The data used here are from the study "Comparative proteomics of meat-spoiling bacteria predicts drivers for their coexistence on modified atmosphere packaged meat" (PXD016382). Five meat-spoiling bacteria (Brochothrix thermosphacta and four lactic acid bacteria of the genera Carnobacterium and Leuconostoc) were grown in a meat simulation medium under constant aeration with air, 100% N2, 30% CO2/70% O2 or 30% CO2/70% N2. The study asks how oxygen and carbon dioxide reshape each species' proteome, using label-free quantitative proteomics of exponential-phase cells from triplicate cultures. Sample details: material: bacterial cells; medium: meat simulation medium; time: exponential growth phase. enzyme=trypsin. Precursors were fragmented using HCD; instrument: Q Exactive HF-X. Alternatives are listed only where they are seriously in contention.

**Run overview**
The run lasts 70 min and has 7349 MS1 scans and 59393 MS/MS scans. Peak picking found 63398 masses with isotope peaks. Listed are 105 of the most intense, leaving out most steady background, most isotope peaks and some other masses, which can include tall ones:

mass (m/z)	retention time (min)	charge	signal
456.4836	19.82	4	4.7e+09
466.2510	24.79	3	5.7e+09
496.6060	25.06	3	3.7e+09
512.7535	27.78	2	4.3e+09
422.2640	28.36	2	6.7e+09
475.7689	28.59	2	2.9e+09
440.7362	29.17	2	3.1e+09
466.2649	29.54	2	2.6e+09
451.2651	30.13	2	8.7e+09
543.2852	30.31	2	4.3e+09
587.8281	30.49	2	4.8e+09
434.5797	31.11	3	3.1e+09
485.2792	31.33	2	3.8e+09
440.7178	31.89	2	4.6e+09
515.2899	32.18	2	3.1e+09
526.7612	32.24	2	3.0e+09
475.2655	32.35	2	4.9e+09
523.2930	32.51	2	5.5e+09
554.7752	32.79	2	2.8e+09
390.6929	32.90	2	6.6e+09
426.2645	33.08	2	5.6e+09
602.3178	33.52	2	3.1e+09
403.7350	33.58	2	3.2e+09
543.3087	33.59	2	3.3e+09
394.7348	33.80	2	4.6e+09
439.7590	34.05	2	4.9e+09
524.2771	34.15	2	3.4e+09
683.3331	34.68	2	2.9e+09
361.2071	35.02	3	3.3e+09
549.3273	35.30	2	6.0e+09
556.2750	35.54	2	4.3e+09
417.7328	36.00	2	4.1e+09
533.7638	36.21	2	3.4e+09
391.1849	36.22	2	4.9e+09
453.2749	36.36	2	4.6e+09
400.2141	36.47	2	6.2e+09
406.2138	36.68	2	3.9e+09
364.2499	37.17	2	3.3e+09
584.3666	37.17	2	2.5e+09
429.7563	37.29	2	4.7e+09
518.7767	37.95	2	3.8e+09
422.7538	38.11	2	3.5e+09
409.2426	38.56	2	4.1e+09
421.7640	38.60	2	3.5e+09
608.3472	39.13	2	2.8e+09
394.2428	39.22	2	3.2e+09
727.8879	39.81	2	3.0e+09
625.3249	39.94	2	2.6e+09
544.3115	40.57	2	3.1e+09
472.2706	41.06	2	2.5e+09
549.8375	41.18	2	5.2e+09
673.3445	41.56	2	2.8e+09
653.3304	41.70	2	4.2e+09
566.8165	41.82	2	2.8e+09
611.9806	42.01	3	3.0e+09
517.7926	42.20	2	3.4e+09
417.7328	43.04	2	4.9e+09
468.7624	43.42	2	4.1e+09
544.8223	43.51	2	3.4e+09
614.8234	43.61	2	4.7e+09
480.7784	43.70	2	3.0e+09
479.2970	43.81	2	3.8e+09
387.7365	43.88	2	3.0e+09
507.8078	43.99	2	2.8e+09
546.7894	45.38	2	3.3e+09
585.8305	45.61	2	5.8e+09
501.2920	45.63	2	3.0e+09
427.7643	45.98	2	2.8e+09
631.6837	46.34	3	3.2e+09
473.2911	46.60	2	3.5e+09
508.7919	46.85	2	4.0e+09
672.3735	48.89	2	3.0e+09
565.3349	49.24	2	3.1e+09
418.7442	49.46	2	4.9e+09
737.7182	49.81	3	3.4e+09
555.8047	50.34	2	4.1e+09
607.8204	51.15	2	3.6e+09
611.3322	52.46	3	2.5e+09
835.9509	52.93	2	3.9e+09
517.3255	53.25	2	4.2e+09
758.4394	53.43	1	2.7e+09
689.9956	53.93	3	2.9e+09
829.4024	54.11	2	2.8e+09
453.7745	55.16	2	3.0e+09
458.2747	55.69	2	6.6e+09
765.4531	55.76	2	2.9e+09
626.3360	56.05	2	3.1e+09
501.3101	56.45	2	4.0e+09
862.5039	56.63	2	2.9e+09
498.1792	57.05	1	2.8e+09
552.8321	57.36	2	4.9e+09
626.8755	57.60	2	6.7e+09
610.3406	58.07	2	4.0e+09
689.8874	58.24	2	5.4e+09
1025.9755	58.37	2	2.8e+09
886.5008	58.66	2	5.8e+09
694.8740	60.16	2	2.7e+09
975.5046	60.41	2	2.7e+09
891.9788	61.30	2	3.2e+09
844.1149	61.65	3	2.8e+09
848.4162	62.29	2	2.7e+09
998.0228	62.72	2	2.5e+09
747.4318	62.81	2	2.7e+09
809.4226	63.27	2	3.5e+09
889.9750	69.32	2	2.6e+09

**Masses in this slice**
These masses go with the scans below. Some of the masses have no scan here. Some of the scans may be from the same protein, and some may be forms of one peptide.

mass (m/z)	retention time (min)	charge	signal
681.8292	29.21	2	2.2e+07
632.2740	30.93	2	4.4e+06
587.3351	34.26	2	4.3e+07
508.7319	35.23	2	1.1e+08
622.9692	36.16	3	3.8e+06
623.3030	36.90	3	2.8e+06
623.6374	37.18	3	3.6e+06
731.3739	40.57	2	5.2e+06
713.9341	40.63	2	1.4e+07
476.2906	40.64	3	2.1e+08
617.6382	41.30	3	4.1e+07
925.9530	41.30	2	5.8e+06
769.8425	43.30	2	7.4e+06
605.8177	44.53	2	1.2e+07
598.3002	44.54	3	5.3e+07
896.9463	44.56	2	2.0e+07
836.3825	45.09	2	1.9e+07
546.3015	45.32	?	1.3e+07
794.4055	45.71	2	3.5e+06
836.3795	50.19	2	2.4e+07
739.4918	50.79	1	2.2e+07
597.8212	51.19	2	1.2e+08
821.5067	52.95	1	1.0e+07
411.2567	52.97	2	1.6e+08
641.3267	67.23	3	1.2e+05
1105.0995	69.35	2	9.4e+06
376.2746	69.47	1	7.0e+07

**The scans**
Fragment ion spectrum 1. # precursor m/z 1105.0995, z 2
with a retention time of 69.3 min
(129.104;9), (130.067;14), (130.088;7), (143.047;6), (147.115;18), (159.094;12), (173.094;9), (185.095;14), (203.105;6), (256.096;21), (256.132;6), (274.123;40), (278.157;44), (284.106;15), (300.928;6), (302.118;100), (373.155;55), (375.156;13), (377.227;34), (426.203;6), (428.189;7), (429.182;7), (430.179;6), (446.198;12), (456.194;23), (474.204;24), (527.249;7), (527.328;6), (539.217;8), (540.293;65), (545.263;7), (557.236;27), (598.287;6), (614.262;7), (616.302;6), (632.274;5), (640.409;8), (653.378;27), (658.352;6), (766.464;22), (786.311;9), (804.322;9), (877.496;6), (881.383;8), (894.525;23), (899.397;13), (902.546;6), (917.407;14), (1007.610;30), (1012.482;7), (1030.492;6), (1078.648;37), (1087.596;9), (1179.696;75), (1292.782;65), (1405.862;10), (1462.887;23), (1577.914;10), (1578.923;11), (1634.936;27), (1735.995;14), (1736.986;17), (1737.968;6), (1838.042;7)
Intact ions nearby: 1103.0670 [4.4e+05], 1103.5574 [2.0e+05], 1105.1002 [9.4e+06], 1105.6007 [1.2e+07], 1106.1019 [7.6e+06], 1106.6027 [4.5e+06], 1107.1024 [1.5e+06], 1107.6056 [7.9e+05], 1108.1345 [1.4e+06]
Ranking:
- DWATTGDGLLTALQLLYVMK (confident)
Fragment assignments:
y1-H2O: 129.104
y1-NH3: 130.088
y1: 147.115
imm W: 159.094
AT internal: 173.094
TT-H2O internal: 185.095
TT internal: 203.105
a2: 274.123
y2: 278.157
b2-H2O: 284.106
b2: 302.118
b3: 373.155
TTGD internal: 375.156
y3: 377.227
b4-H2O: 456.194
b4: 474.204
y4: 540.293
b6-H2O: 614.262
b6: 632.274
y5: 653.378
y6: 766.464
b8-H2O: 786.311
b8: 804.322
y7-NH3: 877.496
y7: 894.525
b9-H2O: 899.397
b9: 917.407
y8: 1007.610
b10-H2O: 1012.482
b10: 1030.492
y9: 1078.648
y10: 1179.696
y11: 1292.782
y12: 1405.862
y13: 1462.887
y14: 1577.914
y14+i: 1578.923
y15: 1634.936
y16: 1735.995
y16+i: 1736.986

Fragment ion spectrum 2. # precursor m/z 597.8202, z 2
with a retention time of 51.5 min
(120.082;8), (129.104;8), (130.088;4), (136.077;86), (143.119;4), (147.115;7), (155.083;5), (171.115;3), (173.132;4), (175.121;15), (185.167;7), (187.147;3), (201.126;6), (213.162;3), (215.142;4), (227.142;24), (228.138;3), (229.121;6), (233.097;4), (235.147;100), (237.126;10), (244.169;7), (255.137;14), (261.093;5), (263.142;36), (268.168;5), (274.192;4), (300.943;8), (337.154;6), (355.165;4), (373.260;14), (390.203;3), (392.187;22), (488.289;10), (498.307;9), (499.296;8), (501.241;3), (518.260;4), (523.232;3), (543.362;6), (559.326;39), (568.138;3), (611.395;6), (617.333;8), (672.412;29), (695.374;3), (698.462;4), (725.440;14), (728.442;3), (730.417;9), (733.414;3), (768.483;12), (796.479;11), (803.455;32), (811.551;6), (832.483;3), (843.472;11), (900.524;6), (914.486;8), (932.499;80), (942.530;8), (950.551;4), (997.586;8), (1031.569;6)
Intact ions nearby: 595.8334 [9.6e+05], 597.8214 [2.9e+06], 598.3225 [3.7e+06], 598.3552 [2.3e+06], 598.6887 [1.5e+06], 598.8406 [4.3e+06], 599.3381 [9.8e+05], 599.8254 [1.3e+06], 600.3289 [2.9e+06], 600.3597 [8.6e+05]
Ranking:
- YVEMIADVVR (confident)
Fragment assignments:
imm Y: 136.077
y1: 175.121
VE-CO internal: 201.126
VE internal: 229.121
EM-CO internal: 233.097
a2: 235.147
EM internal: 261.093
b2: 263.142
y2: 274.192
y3: 373.260
b3: 392.187
y4: 488.289
b4: 523.232
y5: 559.326
y6: 672.412
y7: 803.455
y8-H2O: 914.486
y8: 932.499
y9: 1031.569

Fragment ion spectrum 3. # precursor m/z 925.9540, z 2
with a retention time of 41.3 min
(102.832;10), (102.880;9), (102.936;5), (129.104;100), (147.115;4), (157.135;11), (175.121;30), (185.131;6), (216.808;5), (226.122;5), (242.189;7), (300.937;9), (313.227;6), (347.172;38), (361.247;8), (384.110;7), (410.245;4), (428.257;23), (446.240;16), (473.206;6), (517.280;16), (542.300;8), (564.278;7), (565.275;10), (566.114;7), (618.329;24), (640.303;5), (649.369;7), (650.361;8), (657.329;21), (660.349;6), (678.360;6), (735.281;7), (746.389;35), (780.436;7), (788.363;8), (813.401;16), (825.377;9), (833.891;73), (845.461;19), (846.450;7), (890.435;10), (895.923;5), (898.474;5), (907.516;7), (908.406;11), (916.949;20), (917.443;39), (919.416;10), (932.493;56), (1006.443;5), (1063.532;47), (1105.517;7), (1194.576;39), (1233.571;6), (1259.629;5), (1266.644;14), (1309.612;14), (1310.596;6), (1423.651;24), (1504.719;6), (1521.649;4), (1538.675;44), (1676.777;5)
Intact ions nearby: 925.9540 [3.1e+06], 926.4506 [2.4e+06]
Ranking:
- ALKDNDMMSVQTAVGDR (confident)
Fragment assignments:
a2: 157.135
y1: 175.121
b2: 185.131
LK internal: 242.189
b3: 313.227
y3: 347.172
b4-H2O: 410.245
b4: 428.257
y4: 446.240
KDND internal: 473.206
y5: 517.280
b5: 542.300
y6: 618.329
b6-NH3: 640.303
b6: 657.329
y7: 746.389
b7: 788.363
y15-NH3^2: 825.377
y15^2: 833.891
y8: 845.461
y16^2: 890.435
precursor-H2O^2: 916.949
precursor-NH3^2: 917.443
b8: 919.416
y9: 932.493
b9: 1006.443
y10: 1063.532
b10: 1105.517
y11: 1194.576
b11: 1233.571
y12: 1309.612
y13: 1423.651
b14: 1504.719
y14-NH3: 1521.649
y14: 1538.675
b16: 1676.777

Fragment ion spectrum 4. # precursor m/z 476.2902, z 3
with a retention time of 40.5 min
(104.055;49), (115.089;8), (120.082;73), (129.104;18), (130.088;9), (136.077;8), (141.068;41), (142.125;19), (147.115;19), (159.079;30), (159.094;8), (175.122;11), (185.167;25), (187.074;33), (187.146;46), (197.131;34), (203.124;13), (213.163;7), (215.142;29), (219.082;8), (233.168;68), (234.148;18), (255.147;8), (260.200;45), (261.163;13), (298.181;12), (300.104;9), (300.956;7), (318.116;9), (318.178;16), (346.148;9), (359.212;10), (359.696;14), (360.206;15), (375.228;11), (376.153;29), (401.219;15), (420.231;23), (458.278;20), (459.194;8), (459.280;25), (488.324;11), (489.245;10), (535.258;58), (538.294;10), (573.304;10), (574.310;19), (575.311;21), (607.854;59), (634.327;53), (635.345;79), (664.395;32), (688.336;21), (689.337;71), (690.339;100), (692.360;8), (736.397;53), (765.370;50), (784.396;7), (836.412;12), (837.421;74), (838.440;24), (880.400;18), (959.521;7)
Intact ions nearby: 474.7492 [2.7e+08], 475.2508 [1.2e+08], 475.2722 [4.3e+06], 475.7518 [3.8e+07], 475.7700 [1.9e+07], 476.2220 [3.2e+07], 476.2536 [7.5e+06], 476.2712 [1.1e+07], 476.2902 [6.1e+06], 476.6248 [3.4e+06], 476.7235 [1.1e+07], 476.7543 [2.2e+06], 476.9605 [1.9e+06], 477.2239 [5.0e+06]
Ranking:
- VLVRPSGTESLIR (probable)
Fragment assignments:
y1: 175.122
a2: 185.167
b2: 213.163
y4: 488.324
y11^2: 607.854
y12^2: 664.395
y9: 959.521
Apparently also in the isolation window: ADMVDWSK (2+), giving y1 147.115, b2 187.074, y2 234.148, b3 318.116, y3 420.231, y4 535.258, y5 634.327, y6 765.370, y7 880.400

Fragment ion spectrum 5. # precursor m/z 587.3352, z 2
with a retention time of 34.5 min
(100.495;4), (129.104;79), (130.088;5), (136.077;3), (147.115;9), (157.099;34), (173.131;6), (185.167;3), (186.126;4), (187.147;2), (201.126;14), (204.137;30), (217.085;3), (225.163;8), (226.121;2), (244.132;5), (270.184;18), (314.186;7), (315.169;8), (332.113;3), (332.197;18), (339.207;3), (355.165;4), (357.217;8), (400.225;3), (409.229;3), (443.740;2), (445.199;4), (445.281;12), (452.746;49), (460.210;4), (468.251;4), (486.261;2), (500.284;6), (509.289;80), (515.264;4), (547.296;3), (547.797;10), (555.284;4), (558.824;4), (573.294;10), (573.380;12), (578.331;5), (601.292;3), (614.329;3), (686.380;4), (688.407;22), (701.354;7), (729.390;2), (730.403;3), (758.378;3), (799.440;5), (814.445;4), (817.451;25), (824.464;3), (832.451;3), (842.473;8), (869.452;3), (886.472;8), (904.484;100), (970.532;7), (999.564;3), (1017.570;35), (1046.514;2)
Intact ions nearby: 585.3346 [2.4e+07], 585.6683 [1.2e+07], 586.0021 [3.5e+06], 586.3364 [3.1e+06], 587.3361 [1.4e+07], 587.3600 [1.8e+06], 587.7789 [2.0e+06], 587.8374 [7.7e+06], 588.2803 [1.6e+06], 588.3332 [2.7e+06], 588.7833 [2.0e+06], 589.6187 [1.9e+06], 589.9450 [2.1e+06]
Ranking: unidentified

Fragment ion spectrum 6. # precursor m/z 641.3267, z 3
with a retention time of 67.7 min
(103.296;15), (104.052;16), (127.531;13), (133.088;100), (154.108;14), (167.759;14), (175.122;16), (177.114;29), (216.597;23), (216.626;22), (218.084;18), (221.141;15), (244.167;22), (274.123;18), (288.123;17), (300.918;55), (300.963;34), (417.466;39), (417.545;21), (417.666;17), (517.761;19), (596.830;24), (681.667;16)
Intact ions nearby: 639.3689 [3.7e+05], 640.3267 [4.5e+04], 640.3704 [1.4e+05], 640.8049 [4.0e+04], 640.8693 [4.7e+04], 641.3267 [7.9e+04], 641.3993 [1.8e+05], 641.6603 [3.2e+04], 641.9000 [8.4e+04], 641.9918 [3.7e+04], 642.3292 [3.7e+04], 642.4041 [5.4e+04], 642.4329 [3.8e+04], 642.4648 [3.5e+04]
Ranking: no peptide assigned

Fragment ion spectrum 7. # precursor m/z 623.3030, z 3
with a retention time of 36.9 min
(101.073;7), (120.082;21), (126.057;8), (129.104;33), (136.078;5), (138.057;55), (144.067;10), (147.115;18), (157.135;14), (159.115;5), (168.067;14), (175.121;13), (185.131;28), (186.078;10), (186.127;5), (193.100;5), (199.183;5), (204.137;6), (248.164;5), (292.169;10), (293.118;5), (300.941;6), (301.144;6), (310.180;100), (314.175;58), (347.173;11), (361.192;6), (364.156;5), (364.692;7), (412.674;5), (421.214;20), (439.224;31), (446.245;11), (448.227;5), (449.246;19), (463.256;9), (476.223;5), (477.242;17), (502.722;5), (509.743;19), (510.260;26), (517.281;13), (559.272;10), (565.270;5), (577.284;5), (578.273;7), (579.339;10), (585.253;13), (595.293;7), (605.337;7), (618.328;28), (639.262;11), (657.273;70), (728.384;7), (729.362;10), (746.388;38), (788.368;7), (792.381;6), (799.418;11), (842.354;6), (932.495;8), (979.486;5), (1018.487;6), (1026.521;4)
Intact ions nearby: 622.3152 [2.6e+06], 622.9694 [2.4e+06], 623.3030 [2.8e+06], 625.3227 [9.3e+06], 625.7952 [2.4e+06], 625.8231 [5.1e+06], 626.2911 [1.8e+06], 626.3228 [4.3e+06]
Ranking:
- ALKDNDMM(+15.99)SVQTAVGDR via the M+1 peak (probable)
- ALKDNDM(+15.99)MSVQTAVGDR via the M+1 peak (unlikely)
Fragment assignments, assuming the first:
imm Q: 101.073
a2: 157.135
y1: 175.121
b2: 185.131
y3: 347.173
y7-H2O^2: 364.692
y4: 446.245
b9-H2O^2: 502.722
y5: 517.281
y6: 618.328
y7-H2O: 728.384
y7-NH3: 729.362
y7: 746.388
b7: 788.368
y9: 932.495

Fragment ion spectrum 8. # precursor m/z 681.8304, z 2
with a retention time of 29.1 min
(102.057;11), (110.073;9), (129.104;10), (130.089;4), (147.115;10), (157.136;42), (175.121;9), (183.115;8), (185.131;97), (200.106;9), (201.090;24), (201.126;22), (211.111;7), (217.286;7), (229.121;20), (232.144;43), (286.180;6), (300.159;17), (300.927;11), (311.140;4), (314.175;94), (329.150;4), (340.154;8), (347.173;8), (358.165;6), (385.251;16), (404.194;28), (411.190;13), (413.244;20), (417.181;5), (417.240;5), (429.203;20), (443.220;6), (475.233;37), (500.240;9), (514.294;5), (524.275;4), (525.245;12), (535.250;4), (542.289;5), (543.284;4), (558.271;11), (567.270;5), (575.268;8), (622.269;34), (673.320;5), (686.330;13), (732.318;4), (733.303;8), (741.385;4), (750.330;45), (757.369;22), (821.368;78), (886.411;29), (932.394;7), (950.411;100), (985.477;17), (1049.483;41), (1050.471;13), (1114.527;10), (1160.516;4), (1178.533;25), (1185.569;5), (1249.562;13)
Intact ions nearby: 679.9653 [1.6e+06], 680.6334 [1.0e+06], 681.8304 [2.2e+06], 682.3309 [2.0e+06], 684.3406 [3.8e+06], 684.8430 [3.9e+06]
Ranking:
- IAEVEAQM(+15.99)AGDGR (confident)
Fragment assignments:
imm E: 102.057
a2: 157.136
y1: 175.121
b2: 185.131
AQ internal: 200.106
AE internal: 201.090
EV-CO internal: 201.126
EV-H2O internal: 211.111
EV internal: 229.121
y2: 232.144
a3: 286.180
AEV internal: 300.159
EAQ-H2O internal: 311.140
b3: 314.175
EAQ internal: 329.150
EVE-H2O internal: 340.154
y3: 347.173
EVE internal: 358.165
a4: 385.251
y4: 404.194
y8^2: 411.190
b4: 413.244
AEVE internal: 429.203
y5: 475.233
a5: 514.294
b5-H2O: 524.275
y10^2: 525.245
b5: 542.289
y6-CH4SO: 558.271
y6: 622.269
precursor-NH3^2: 673.320
y7-CH4SO: 686.330
y7-H2O: 732.318
y7-NH3: 733.303
b7: 741.385
y7: 750.330
y8-CH4SO: 757.369
y8: 821.368
y9-CH4SO: 886.411
y9-H2O: 932.394
y9: 950.411
y10-CH4SO: 985.477
y10: 1049.483
y11-CH4SO: 1114.527
y11-H2O: 1160.516
y11: 1178.533
y12-CH4SO: 1185.569
y12: 1249.562

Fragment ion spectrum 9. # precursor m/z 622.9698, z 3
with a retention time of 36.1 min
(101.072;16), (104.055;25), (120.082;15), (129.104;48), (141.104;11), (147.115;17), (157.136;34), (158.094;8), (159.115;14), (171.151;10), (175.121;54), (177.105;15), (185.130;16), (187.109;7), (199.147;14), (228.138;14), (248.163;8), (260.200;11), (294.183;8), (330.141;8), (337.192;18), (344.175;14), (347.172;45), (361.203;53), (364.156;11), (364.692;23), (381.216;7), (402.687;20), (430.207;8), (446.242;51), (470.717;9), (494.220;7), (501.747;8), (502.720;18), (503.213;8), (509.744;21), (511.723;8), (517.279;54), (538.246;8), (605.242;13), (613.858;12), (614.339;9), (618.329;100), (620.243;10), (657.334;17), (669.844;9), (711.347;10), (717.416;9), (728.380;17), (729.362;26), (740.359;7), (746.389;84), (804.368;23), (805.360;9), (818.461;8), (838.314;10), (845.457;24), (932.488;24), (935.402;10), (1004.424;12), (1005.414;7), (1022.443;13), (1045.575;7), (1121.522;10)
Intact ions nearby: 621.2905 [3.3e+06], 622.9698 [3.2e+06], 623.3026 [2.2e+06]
Against scan 3, the neutral mass is about 15.99 Da heavier. Shared peaks include that scan's y1, y3, y4, y5, y6, y7, y8 and y9. Shifted by that mass: that scan's b7 to 804.368, b8 to 935.402, b9 to 1022.443, b10 to 1121.522.
Ranking:
- ALKDNDM(+15.99)MSVQTAVGDR (confident)
Fragment assignments:
imm Q: 101.072
imm M: 104.055
a2: 157.136
y1-NH3: 158.094
SV-CO internal: 159.115
y1: 175.121
b2: 185.130
SV internal: 187.109
VQ internal: 228.138
y3-NH3: 330.141
y3: 347.172
y7-H2O^2: 364.692
b7^2: 402.687
y4: 446.242
b9-H2O^2: 502.720
b9-NH3^2: 503.213
b9^2: 511.723
y5: 517.279
y6: 618.329
b6: 657.334
y7-H2O: 728.380
y7-NH3: 729.362
y7: 746.389
b7: 804.368
y8: 845.457
y9: 932.488
b8: 935.402
b9-H2O: 1004.424
b9-NH3: 1005.414
b9: 1022.443
b10: 1121.522

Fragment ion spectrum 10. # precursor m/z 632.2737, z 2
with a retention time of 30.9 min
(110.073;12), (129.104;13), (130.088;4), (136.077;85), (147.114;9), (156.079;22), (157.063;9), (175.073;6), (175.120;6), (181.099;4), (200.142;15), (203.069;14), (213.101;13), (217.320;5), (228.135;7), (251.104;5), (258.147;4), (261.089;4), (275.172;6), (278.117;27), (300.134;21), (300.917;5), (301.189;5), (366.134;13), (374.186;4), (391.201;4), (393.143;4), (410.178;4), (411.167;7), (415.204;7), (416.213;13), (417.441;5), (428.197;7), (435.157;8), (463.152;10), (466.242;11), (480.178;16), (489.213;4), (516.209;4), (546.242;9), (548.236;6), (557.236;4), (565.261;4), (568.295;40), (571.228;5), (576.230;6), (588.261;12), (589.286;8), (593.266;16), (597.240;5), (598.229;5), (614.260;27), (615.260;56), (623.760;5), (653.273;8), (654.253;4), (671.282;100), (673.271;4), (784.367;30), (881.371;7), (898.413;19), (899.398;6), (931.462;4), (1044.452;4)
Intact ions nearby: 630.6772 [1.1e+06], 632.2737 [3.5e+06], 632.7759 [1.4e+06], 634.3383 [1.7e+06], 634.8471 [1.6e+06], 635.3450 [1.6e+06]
Ranking:
- SDYNLGGEQSGH (confident)
Fragment assignments:
imm H: 110.073
imm Y: 136.077
y1: 156.079
a2: 175.073
NL-CO internal: 200.142
b2: 203.069
y2: 213.101
NL internal: 228.135
YN internal: 278.117
y3: 300.134
b3: 366.134
YNL internal: 391.201
DYN internal: 393.143
y4-NH3: 411.167
y4: 428.197
b4-NH3: 463.152
b4: 480.178
y5: 557.236
b5: 593.266
y6: 614.260
precursor-NH3^2: 623.760
y7-H2O: 653.273
y7-NH3: 654.253
y7: 671.282
y8: 784.367
y9: 898.413
y10-NH3: 1044.452

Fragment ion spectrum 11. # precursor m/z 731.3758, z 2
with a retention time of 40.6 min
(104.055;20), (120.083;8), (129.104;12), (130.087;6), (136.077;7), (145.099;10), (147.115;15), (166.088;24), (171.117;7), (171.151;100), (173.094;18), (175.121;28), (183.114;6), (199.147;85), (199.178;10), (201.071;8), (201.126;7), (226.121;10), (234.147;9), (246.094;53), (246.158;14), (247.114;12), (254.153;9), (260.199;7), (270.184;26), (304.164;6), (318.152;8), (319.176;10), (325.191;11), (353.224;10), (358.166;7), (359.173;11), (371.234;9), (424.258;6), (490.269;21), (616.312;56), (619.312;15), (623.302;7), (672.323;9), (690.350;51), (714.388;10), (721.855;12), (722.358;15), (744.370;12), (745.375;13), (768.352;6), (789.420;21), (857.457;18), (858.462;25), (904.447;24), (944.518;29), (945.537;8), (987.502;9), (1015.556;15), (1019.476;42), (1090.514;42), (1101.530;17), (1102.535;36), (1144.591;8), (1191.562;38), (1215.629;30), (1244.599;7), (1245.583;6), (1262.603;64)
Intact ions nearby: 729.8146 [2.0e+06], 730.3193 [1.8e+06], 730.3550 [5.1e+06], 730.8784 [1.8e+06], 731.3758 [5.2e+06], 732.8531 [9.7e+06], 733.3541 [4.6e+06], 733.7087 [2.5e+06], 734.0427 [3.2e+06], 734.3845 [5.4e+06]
Ranking:
- VM(+15.99)AEAPTTELVER (probable)
Fragment assignments:
imm M: 104.055
y1: 175.121
b2-CH4SO: 183.114
b2: 247.114
b3-CH4SO: 254.153
y2: 304.164
b3: 318.152
precursor-H2O^2: 722.358
y8: 944.518
y9: 1015.556
y10: 1144.591
y11: 1215.629

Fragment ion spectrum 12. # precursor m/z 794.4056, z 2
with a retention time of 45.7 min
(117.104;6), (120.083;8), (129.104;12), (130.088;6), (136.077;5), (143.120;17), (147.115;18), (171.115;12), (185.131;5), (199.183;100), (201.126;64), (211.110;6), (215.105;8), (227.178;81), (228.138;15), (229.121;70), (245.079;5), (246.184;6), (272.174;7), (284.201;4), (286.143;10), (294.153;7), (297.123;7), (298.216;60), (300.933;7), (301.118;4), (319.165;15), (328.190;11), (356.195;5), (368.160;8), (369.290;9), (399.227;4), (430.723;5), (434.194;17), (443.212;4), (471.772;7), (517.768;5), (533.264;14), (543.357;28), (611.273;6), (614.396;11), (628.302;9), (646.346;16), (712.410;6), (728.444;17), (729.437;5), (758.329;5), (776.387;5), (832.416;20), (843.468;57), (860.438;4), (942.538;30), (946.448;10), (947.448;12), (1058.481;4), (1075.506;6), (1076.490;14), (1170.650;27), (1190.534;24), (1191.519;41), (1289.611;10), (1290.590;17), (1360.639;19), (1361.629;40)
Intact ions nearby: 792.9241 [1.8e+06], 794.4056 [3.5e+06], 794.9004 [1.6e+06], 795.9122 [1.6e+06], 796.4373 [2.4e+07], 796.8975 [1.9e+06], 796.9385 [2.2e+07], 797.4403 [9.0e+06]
Ranking:
- LIAVDEN(+0.98)GEIVDGDK (confident)
Fragment assignments:
y1-H2O: 129.104
y1-NH3: 130.088
AV-CO internal: 143.120
y1: 147.115
AV internal: 171.115
IA internal: 185.131
a2: 199.183
VD internal: 215.105
b2: 227.178
DE internal: 245.079
IAV internal: 284.201
AVD internal: 286.143
b3: 298.216
y3: 319.165
IVD internal: 328.190
IAVD internal: 399.227
y4: 434.194
y5: 533.264
y6: 646.346
y8: 832.416
y9: 947.448
y10-H2O: 1058.481
y10: 1076.490
y11: 1191.519
y12: 1290.590
y13: 1361.629

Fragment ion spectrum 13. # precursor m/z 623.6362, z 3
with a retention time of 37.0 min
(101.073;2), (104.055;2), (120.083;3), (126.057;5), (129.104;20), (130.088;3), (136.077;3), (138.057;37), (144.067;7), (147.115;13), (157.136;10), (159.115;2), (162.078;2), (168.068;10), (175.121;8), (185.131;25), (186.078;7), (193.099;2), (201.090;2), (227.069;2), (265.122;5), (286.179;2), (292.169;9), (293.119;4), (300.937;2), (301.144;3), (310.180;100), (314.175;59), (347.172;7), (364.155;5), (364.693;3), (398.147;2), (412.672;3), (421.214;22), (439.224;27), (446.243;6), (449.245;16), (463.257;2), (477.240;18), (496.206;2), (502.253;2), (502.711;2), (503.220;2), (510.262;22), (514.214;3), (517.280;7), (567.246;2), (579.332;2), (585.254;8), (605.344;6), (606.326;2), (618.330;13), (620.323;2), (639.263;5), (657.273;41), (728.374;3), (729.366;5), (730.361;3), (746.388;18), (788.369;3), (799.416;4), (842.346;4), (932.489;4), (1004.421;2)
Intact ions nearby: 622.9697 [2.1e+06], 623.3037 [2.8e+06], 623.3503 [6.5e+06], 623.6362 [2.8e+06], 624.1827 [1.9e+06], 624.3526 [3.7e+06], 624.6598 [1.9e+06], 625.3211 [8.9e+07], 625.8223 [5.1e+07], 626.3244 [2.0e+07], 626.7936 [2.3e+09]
Ranking:
- ALKDNDMM(+15.99)SVQTAVGDR via the M+2 peak (probable)
- ALKDNDM(+15.99)MSVQTAVGDR via the M+2 peak (unlikely)
Fragment assignments, assuming the first:
imm Q: 101.073
imm M: 104.055
a2: 157.136
y1: 175.121
b2: 185.131
y3: 347.172
y7-H2O^2: 364.693
y4: 446.243
y5: 517.280
y6: 618.330
y7-H2O: 728.374
y7-NH3: 729.366
y7: 746.388
b7: 788.369
y9: 932.489

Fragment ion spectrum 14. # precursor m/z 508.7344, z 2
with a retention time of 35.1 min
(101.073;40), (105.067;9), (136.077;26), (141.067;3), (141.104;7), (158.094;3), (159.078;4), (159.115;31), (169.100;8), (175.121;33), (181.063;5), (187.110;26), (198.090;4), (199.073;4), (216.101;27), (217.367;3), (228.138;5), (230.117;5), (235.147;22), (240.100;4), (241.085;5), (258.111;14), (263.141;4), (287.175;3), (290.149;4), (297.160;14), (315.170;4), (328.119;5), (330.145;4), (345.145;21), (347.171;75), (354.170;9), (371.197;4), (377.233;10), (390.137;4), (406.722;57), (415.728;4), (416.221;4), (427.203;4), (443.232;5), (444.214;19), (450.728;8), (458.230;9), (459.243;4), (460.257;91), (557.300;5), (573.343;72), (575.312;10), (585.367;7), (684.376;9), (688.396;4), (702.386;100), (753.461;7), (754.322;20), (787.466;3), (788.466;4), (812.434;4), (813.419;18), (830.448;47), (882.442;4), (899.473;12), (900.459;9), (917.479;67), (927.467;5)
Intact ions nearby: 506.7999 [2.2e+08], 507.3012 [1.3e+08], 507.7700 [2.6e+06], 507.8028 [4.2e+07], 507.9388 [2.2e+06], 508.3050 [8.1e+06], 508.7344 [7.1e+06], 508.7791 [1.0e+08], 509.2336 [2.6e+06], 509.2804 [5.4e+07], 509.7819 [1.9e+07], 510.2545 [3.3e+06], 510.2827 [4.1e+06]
Ranking:
- YVMEEMSK (possible)
Fragment assignments:
imm Y: 136.077
a2: 235.147
b2: 263.141
y3-H2O: 347.171
y6: 754.322

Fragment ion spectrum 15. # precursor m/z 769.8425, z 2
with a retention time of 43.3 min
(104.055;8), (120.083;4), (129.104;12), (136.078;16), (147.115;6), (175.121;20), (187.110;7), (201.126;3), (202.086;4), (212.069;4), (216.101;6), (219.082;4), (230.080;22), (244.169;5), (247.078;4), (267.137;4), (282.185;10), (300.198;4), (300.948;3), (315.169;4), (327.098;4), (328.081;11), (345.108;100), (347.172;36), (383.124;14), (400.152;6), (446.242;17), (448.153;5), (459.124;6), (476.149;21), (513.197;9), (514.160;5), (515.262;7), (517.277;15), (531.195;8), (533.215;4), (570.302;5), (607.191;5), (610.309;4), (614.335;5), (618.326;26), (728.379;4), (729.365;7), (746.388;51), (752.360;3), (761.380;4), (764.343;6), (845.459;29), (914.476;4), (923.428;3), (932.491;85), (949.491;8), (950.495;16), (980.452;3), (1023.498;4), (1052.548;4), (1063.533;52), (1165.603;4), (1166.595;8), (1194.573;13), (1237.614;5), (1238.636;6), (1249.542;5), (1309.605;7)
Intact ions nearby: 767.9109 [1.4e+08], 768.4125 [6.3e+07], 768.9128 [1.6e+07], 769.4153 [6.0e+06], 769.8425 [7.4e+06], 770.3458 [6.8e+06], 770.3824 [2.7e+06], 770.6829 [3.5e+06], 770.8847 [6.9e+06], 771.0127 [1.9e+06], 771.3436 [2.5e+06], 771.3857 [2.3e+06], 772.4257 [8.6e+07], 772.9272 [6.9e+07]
Relative to scan 3, this peptide measures about 312.22 Da lighter. Shared peaks include that scan's y5, y6, y7, y8, y9, y10, y11 and y12. Shifted by that mass: that scan's b5 to 230.080 (b2 here), b6 to 345.108 (b3 here), b7 to 476.149 (b4 here), b8 to 607.191 (b5 here).
Ranking:
- DNDMMSVQTAVGDR (confident)
Fragment assignments:
imm M: 104.055
y1: 175.121
SV internal: 187.110
a2: 202.086
b2-H2O: 212.069
MS internal: 219.082
b2: 230.080
DM internal: 247.078
SVQ internal: 315.169
b3-H2O: 327.098
b3-NH3: 328.081
b3: 345.108
y3: 347.172
y4: 446.242
a4: 448.153
b4-NH3: 459.124
b4: 476.149
y5: 517.277
b5: 607.191
y6: 618.326
y7-H2O: 728.379
y7-NH3: 729.365
y7: 746.388
y8: 845.459
y9-H2O: 914.476
y9: 932.491
y10: 1063.533
y11: 1194.573
b12: 1249.542
y12: 1309.605

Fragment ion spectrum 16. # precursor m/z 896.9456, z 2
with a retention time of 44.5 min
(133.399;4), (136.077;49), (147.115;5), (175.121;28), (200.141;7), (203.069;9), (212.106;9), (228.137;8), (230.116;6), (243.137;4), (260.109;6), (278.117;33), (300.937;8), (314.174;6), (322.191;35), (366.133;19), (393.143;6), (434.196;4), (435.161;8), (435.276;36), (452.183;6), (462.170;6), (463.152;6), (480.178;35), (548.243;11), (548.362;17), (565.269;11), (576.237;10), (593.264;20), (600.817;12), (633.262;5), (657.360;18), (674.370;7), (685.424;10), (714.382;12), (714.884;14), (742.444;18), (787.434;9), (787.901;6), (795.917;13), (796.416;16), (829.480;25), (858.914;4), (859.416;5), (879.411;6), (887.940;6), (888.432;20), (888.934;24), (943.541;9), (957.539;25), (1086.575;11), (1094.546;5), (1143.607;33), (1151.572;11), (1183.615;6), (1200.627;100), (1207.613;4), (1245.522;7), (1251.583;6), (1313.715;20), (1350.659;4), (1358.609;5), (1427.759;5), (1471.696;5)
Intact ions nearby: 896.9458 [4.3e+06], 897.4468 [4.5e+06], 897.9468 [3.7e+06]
Compared with scan 10, the neutral mass is about 529.34 Da heavier. Recurring here: that scan's b2, b3, b4 and b5. Shifted by that mass: that scan's y1 to 685.424 (y5 here), y2 to 742.444 (y6 here), y3 to 829.480 (y7 here), y4 to 957.539 (y8 here), y5 to 1086.575 (y9 here).
Ranking:
- SDYNLGGEQSGHIIFR (confident)
Fragment assignments:
imm Y: 136.077
y1: 175.121
NL-CO internal: 200.141
b2: 203.069
NL internal: 228.137
YN internal: 278.117
y2: 322.191
b3: 366.133
DYN internal: 393.143
y3: 435.276
a4: 452.183
b4-H2O: 462.170
b4-NH3: 463.152
b4: 480.178
y4: 548.362
a5: 565.269
b5-NH3: 576.237
b5: 593.264
y11^2: 600.817
b6-NH3: 633.262
y12^2: 657.360
y5: 685.424
y13^2: 714.382
y13^2+i: 714.884
y6: 742.444
y14^2: 795.917
y14^2+i: 796.416
y7: 829.480
precursor-H2O^2: 887.940
precursor-NH3^2: 888.432
precursor-NH3^2+i: 888.934
y8: 957.539
y9: 1086.575
y10: 1143.607
y11: 1200.627
b12: 1245.522
y12: 1313.715
b13: 1358.609
y13: 1427.759
b14: 1471.696

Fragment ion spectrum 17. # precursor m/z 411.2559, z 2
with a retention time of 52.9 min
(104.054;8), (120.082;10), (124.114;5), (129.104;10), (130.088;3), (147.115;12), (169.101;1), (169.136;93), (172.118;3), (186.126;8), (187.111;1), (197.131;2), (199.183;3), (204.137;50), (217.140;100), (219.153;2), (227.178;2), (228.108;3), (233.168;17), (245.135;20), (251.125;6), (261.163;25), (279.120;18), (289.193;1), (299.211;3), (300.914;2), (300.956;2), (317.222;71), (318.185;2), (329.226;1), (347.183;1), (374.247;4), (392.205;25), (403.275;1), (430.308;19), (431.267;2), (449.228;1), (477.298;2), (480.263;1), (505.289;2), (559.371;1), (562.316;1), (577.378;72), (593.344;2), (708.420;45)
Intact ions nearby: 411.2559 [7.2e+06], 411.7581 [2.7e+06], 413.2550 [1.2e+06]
Ranking:
- IMFIIGK (confident)
Fragment assignments:
imm M: 104.054
imm F: 120.082
y1-H2O: 129.104
y1-NH3: 130.088
y1: 147.115
y2-H2O: 186.126
y2-NH3: 187.111
II-CO internal: 199.183
y2: 204.137
a2: 217.140
II internal: 227.178
FI-CO internal: 233.168
b2: 245.135
MF-CO internal: 251.125
FI internal: 261.163
MF internal: 279.120
y5^2: 289.193
y3-H2O: 299.211
y3: 317.222
FII internal: 374.247
b3: 392.205
y4: 430.308
FIIG internal: 431.267
a4: 477.298
b4: 505.289
y5: 577.378
y6: 708.420

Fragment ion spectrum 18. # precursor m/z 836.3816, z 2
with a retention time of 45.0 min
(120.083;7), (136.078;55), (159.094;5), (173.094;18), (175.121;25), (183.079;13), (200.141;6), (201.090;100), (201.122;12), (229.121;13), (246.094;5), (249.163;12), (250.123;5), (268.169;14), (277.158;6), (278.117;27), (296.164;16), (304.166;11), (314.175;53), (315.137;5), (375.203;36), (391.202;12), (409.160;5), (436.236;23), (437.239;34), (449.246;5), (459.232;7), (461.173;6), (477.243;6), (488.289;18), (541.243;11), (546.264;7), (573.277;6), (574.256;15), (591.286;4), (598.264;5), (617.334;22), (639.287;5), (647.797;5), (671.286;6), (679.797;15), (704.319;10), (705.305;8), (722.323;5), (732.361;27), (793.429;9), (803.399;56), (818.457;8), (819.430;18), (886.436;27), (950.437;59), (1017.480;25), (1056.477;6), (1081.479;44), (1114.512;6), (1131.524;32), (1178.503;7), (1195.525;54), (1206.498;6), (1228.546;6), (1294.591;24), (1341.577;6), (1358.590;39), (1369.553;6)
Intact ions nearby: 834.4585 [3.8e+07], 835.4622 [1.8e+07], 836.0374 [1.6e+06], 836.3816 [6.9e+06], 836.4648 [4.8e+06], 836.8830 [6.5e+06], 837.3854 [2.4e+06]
Ranking:
- EAIYNMM(+15.99)ADEIAER (confident)
Fragment assignments:
imm Y: 136.078
a2: 173.094
y1: 175.121
b2-H2O: 183.079
b2: 201.090
NM internal: 246.094
IY-CO internal: 249.163
YN-CO internal: 250.123
IY internal: 277.158
YN internal: 278.117
b3-H2O: 296.164
y2: 304.166
b3: 314.175
y3: 375.203
IYN internal: 391.202
YNM internal: 409.160
a4: 449.246
b4-H2O: 459.232
b4: 477.243
y4: 488.289
y9^2: 541.243
b5-H2O: 573.277
b5-NH3: 574.256
b5: 591.286
y10^2: 598.264
y5: 617.334
y11-CH4SO^2: 647.797
y11-NH3^2: 671.286
y11^2: 679.797
b6-H2O: 704.319
b6-NH3: 705.305
b6: 722.323
y6: 732.361
y7: 803.399
y8-CH4SO: 886.436
y8: 950.437
y9-CH4SO: 1017.480
y9: 1081.479
y10-CH4SO: 1131.524
y10-NH3: 1178.503
y10: 1195.525
y11-CH4SO: 1294.591
y11: 1358.590

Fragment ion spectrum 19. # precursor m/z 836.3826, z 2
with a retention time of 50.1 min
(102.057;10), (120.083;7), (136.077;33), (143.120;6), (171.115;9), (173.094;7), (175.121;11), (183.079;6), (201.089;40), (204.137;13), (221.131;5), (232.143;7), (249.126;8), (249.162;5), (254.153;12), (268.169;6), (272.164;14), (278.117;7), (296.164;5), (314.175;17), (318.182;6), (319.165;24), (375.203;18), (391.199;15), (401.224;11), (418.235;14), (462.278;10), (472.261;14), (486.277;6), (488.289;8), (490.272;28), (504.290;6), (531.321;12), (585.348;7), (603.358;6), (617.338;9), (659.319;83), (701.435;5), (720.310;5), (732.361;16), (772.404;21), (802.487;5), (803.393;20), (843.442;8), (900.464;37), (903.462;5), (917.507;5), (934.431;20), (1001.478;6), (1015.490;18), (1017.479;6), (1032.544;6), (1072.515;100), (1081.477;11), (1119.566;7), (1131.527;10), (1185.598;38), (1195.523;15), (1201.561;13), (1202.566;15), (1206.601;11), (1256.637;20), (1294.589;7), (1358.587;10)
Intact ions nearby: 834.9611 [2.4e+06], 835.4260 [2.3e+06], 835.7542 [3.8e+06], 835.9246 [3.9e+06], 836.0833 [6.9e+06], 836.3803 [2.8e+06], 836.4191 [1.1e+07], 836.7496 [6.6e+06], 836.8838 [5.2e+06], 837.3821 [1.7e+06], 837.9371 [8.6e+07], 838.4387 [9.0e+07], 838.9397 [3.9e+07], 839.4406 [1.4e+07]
Same precursor as scan 18, but 5 min later. A modification may sit on another residue here, which would move the fragments between the two sites. The peaks in common include that scan's y3, y4, y5, y6, y7, y9, y10 and y11.
Ranking:
- EAIYNM(+15.99)MADEIAER (confident)
Fragment assignments:
a1: 102.057
imm Y: 136.077
a2: 173.094
y1: 175.121
b2-H2O: 183.079
b2: 201.089
b3-H2O: 296.164
b3: 314.175
y3: 375.203
y4: 488.289
y5: 617.338
b6-H2O: 720.310
y6: 732.361
y7: 803.393
y9-CH4SO: 1017.479
y9: 1081.477
y10-CH4SO: 1131.527
y10: 1195.523
y11-CH4SO: 1294.589
y11: 1358.587

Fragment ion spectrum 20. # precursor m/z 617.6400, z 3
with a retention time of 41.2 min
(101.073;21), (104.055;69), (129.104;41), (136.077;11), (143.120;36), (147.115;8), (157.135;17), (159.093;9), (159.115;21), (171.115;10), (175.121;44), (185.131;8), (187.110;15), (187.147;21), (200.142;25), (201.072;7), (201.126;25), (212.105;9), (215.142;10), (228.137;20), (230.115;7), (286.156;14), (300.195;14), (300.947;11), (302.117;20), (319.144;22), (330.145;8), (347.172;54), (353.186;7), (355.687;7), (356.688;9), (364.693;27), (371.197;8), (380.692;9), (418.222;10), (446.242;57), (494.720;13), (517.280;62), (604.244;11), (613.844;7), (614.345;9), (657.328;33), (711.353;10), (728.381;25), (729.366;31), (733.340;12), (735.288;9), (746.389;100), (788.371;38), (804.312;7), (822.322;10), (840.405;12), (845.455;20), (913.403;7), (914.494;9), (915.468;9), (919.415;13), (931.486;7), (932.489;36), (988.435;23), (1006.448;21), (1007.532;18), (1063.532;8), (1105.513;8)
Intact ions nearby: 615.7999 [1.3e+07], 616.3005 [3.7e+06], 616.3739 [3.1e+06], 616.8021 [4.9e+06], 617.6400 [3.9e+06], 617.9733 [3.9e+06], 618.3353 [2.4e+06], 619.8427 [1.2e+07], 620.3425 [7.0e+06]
Same neutral mass as scan 3, in a different charge state and at about the same time. Recurring here: that scan's y1, y3, y4, y5, y7, y8, y9 and y10.
Ranking:
- ALKDNDMMSVQTAVGDR (confident)
Fragment assignments:
imm Q: 101.073
imm M: 104.055
AV-CO internal: 143.120
a2: 157.135
SV-CO internal: 159.115
AV internal: 171.115
y1: 175.121
b2: 185.131
SV internal: 187.110
VQ-CO internal: 200.142
QT-H2O internal: 212.105
VQ internal: 228.137
QT internal: 230.115
y3-NH3: 330.145
y3: 347.172
y7-H2O^2: 364.693
y4: 446.242
b9-H2O^2: 494.720
y5: 517.280
b6: 657.328
y7-H2O: 728.381
y7-NH3: 729.366
y7: 746.389
b7: 788.371
y8: 845.455
y9-NH3: 915.468
b8: 919.415
y9: 932.489
b9-H2O: 988.435
b9: 1006.448
y10: 1063.532
b10: 1105.513

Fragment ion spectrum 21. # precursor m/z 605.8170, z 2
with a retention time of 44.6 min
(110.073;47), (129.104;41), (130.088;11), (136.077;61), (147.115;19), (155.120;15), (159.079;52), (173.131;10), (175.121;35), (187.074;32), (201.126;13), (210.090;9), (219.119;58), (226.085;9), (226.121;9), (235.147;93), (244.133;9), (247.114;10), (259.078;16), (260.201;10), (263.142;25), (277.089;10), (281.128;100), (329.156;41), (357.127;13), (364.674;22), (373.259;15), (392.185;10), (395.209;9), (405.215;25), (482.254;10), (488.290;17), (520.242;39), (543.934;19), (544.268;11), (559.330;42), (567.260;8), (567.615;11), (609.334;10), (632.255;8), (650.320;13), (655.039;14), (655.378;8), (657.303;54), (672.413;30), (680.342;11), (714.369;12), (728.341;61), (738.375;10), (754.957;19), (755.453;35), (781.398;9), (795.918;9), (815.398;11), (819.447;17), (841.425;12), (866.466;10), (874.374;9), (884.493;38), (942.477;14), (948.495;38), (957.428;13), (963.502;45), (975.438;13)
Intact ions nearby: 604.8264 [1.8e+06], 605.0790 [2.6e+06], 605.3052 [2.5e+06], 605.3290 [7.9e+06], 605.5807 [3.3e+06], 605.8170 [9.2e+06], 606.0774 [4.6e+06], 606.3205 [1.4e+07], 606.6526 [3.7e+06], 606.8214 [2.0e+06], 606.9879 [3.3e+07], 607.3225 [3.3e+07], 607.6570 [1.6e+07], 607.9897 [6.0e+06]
Against scan 2, this peptide measures about 15.99 Da heavier. The peaks in common include that scan's b2, b3, y1, y3, y4, y5 and y6. Shifted by that mass: scan 2's y7 to 819.447, y8 to 948.495.
Ranking:
- YVEM(+15.99)IADVVR (confident)
Fragment assignments:
imm Y: 136.077
y1: 175.121
a2: 235.147
b2: 263.142
y3: 373.259
b3: 392.185
y4: 488.290
y5: 559.330
y6: 672.413
y7-CH4SO: 755.453
y7: 819.447
y8-CH4SO: 884.493
y8: 948.495

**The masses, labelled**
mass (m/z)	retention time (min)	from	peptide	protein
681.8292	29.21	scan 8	IAEVEAQM(+15.99)AGDGR	glmM
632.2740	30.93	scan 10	SDYNLGGEQSGH	glmM
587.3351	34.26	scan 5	unlabelled	-
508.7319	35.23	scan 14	YVMEEMSK (uncertain)	glmM, if the peptide is right
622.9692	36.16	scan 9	ALKDNDM(+15.99)MSVQTAVGDR	glmM
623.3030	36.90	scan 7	ALKDNDMM(+15.99)SVQTAVGDR via the M+1 peak (site uncertain)	glmM
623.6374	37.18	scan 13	ALKDNDMM(+15.99)SVQTAVGDR via the M+2 peak (site uncertain)	glmM
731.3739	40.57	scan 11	VM(+15.99)AEAPTTELVER	glmM
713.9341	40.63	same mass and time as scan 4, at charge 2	VLVRPSGTESLIR	glmM
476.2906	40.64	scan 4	VLVRPSGTESLIR	glmM
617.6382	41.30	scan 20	ALKDNDMMSVQTAVGDR	glmM
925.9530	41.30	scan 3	ALKDNDMMSVQTAVGDR	glmM
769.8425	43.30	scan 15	DNDMMSVQTAVGDR	glmM
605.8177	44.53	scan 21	YVEM(+15.99)IADVVR	glmM
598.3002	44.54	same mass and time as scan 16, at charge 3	SDYNLGGEQSGHIIFR	glmM
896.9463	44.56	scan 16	SDYNLGGEQSGHIIFR	glmM
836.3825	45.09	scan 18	EAIYNMM(+15.99)ADEIAER	acpP
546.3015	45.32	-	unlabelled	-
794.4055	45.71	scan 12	LIAVDEN(+0.98)GEIVDGDK	glmM
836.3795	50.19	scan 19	EAIYNM(+15.99)MADEIAER	acpP
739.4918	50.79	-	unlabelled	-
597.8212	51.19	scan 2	YVEMIADVVR	glmM
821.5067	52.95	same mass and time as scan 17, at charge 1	IMFIIGK	glmM
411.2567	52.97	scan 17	IMFIIGK	glmM
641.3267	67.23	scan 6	unlabelled	-
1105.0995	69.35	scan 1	DWATTGDGLLTALQLLYVMK	glmM
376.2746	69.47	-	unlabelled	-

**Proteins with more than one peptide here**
- Scans 1, 2, 3, 4, 7, 8, 9, 10, 11, 12, 13, 15, 16, 17, 20 and 21: 11 peptides of Phosphoglucosamine mutase (glmM, A0A9Q3T0D0). These scans cover residues 253-274, 300-316, 325-360 and 401-449 of its 454 residues. Scan 14 may belong here too.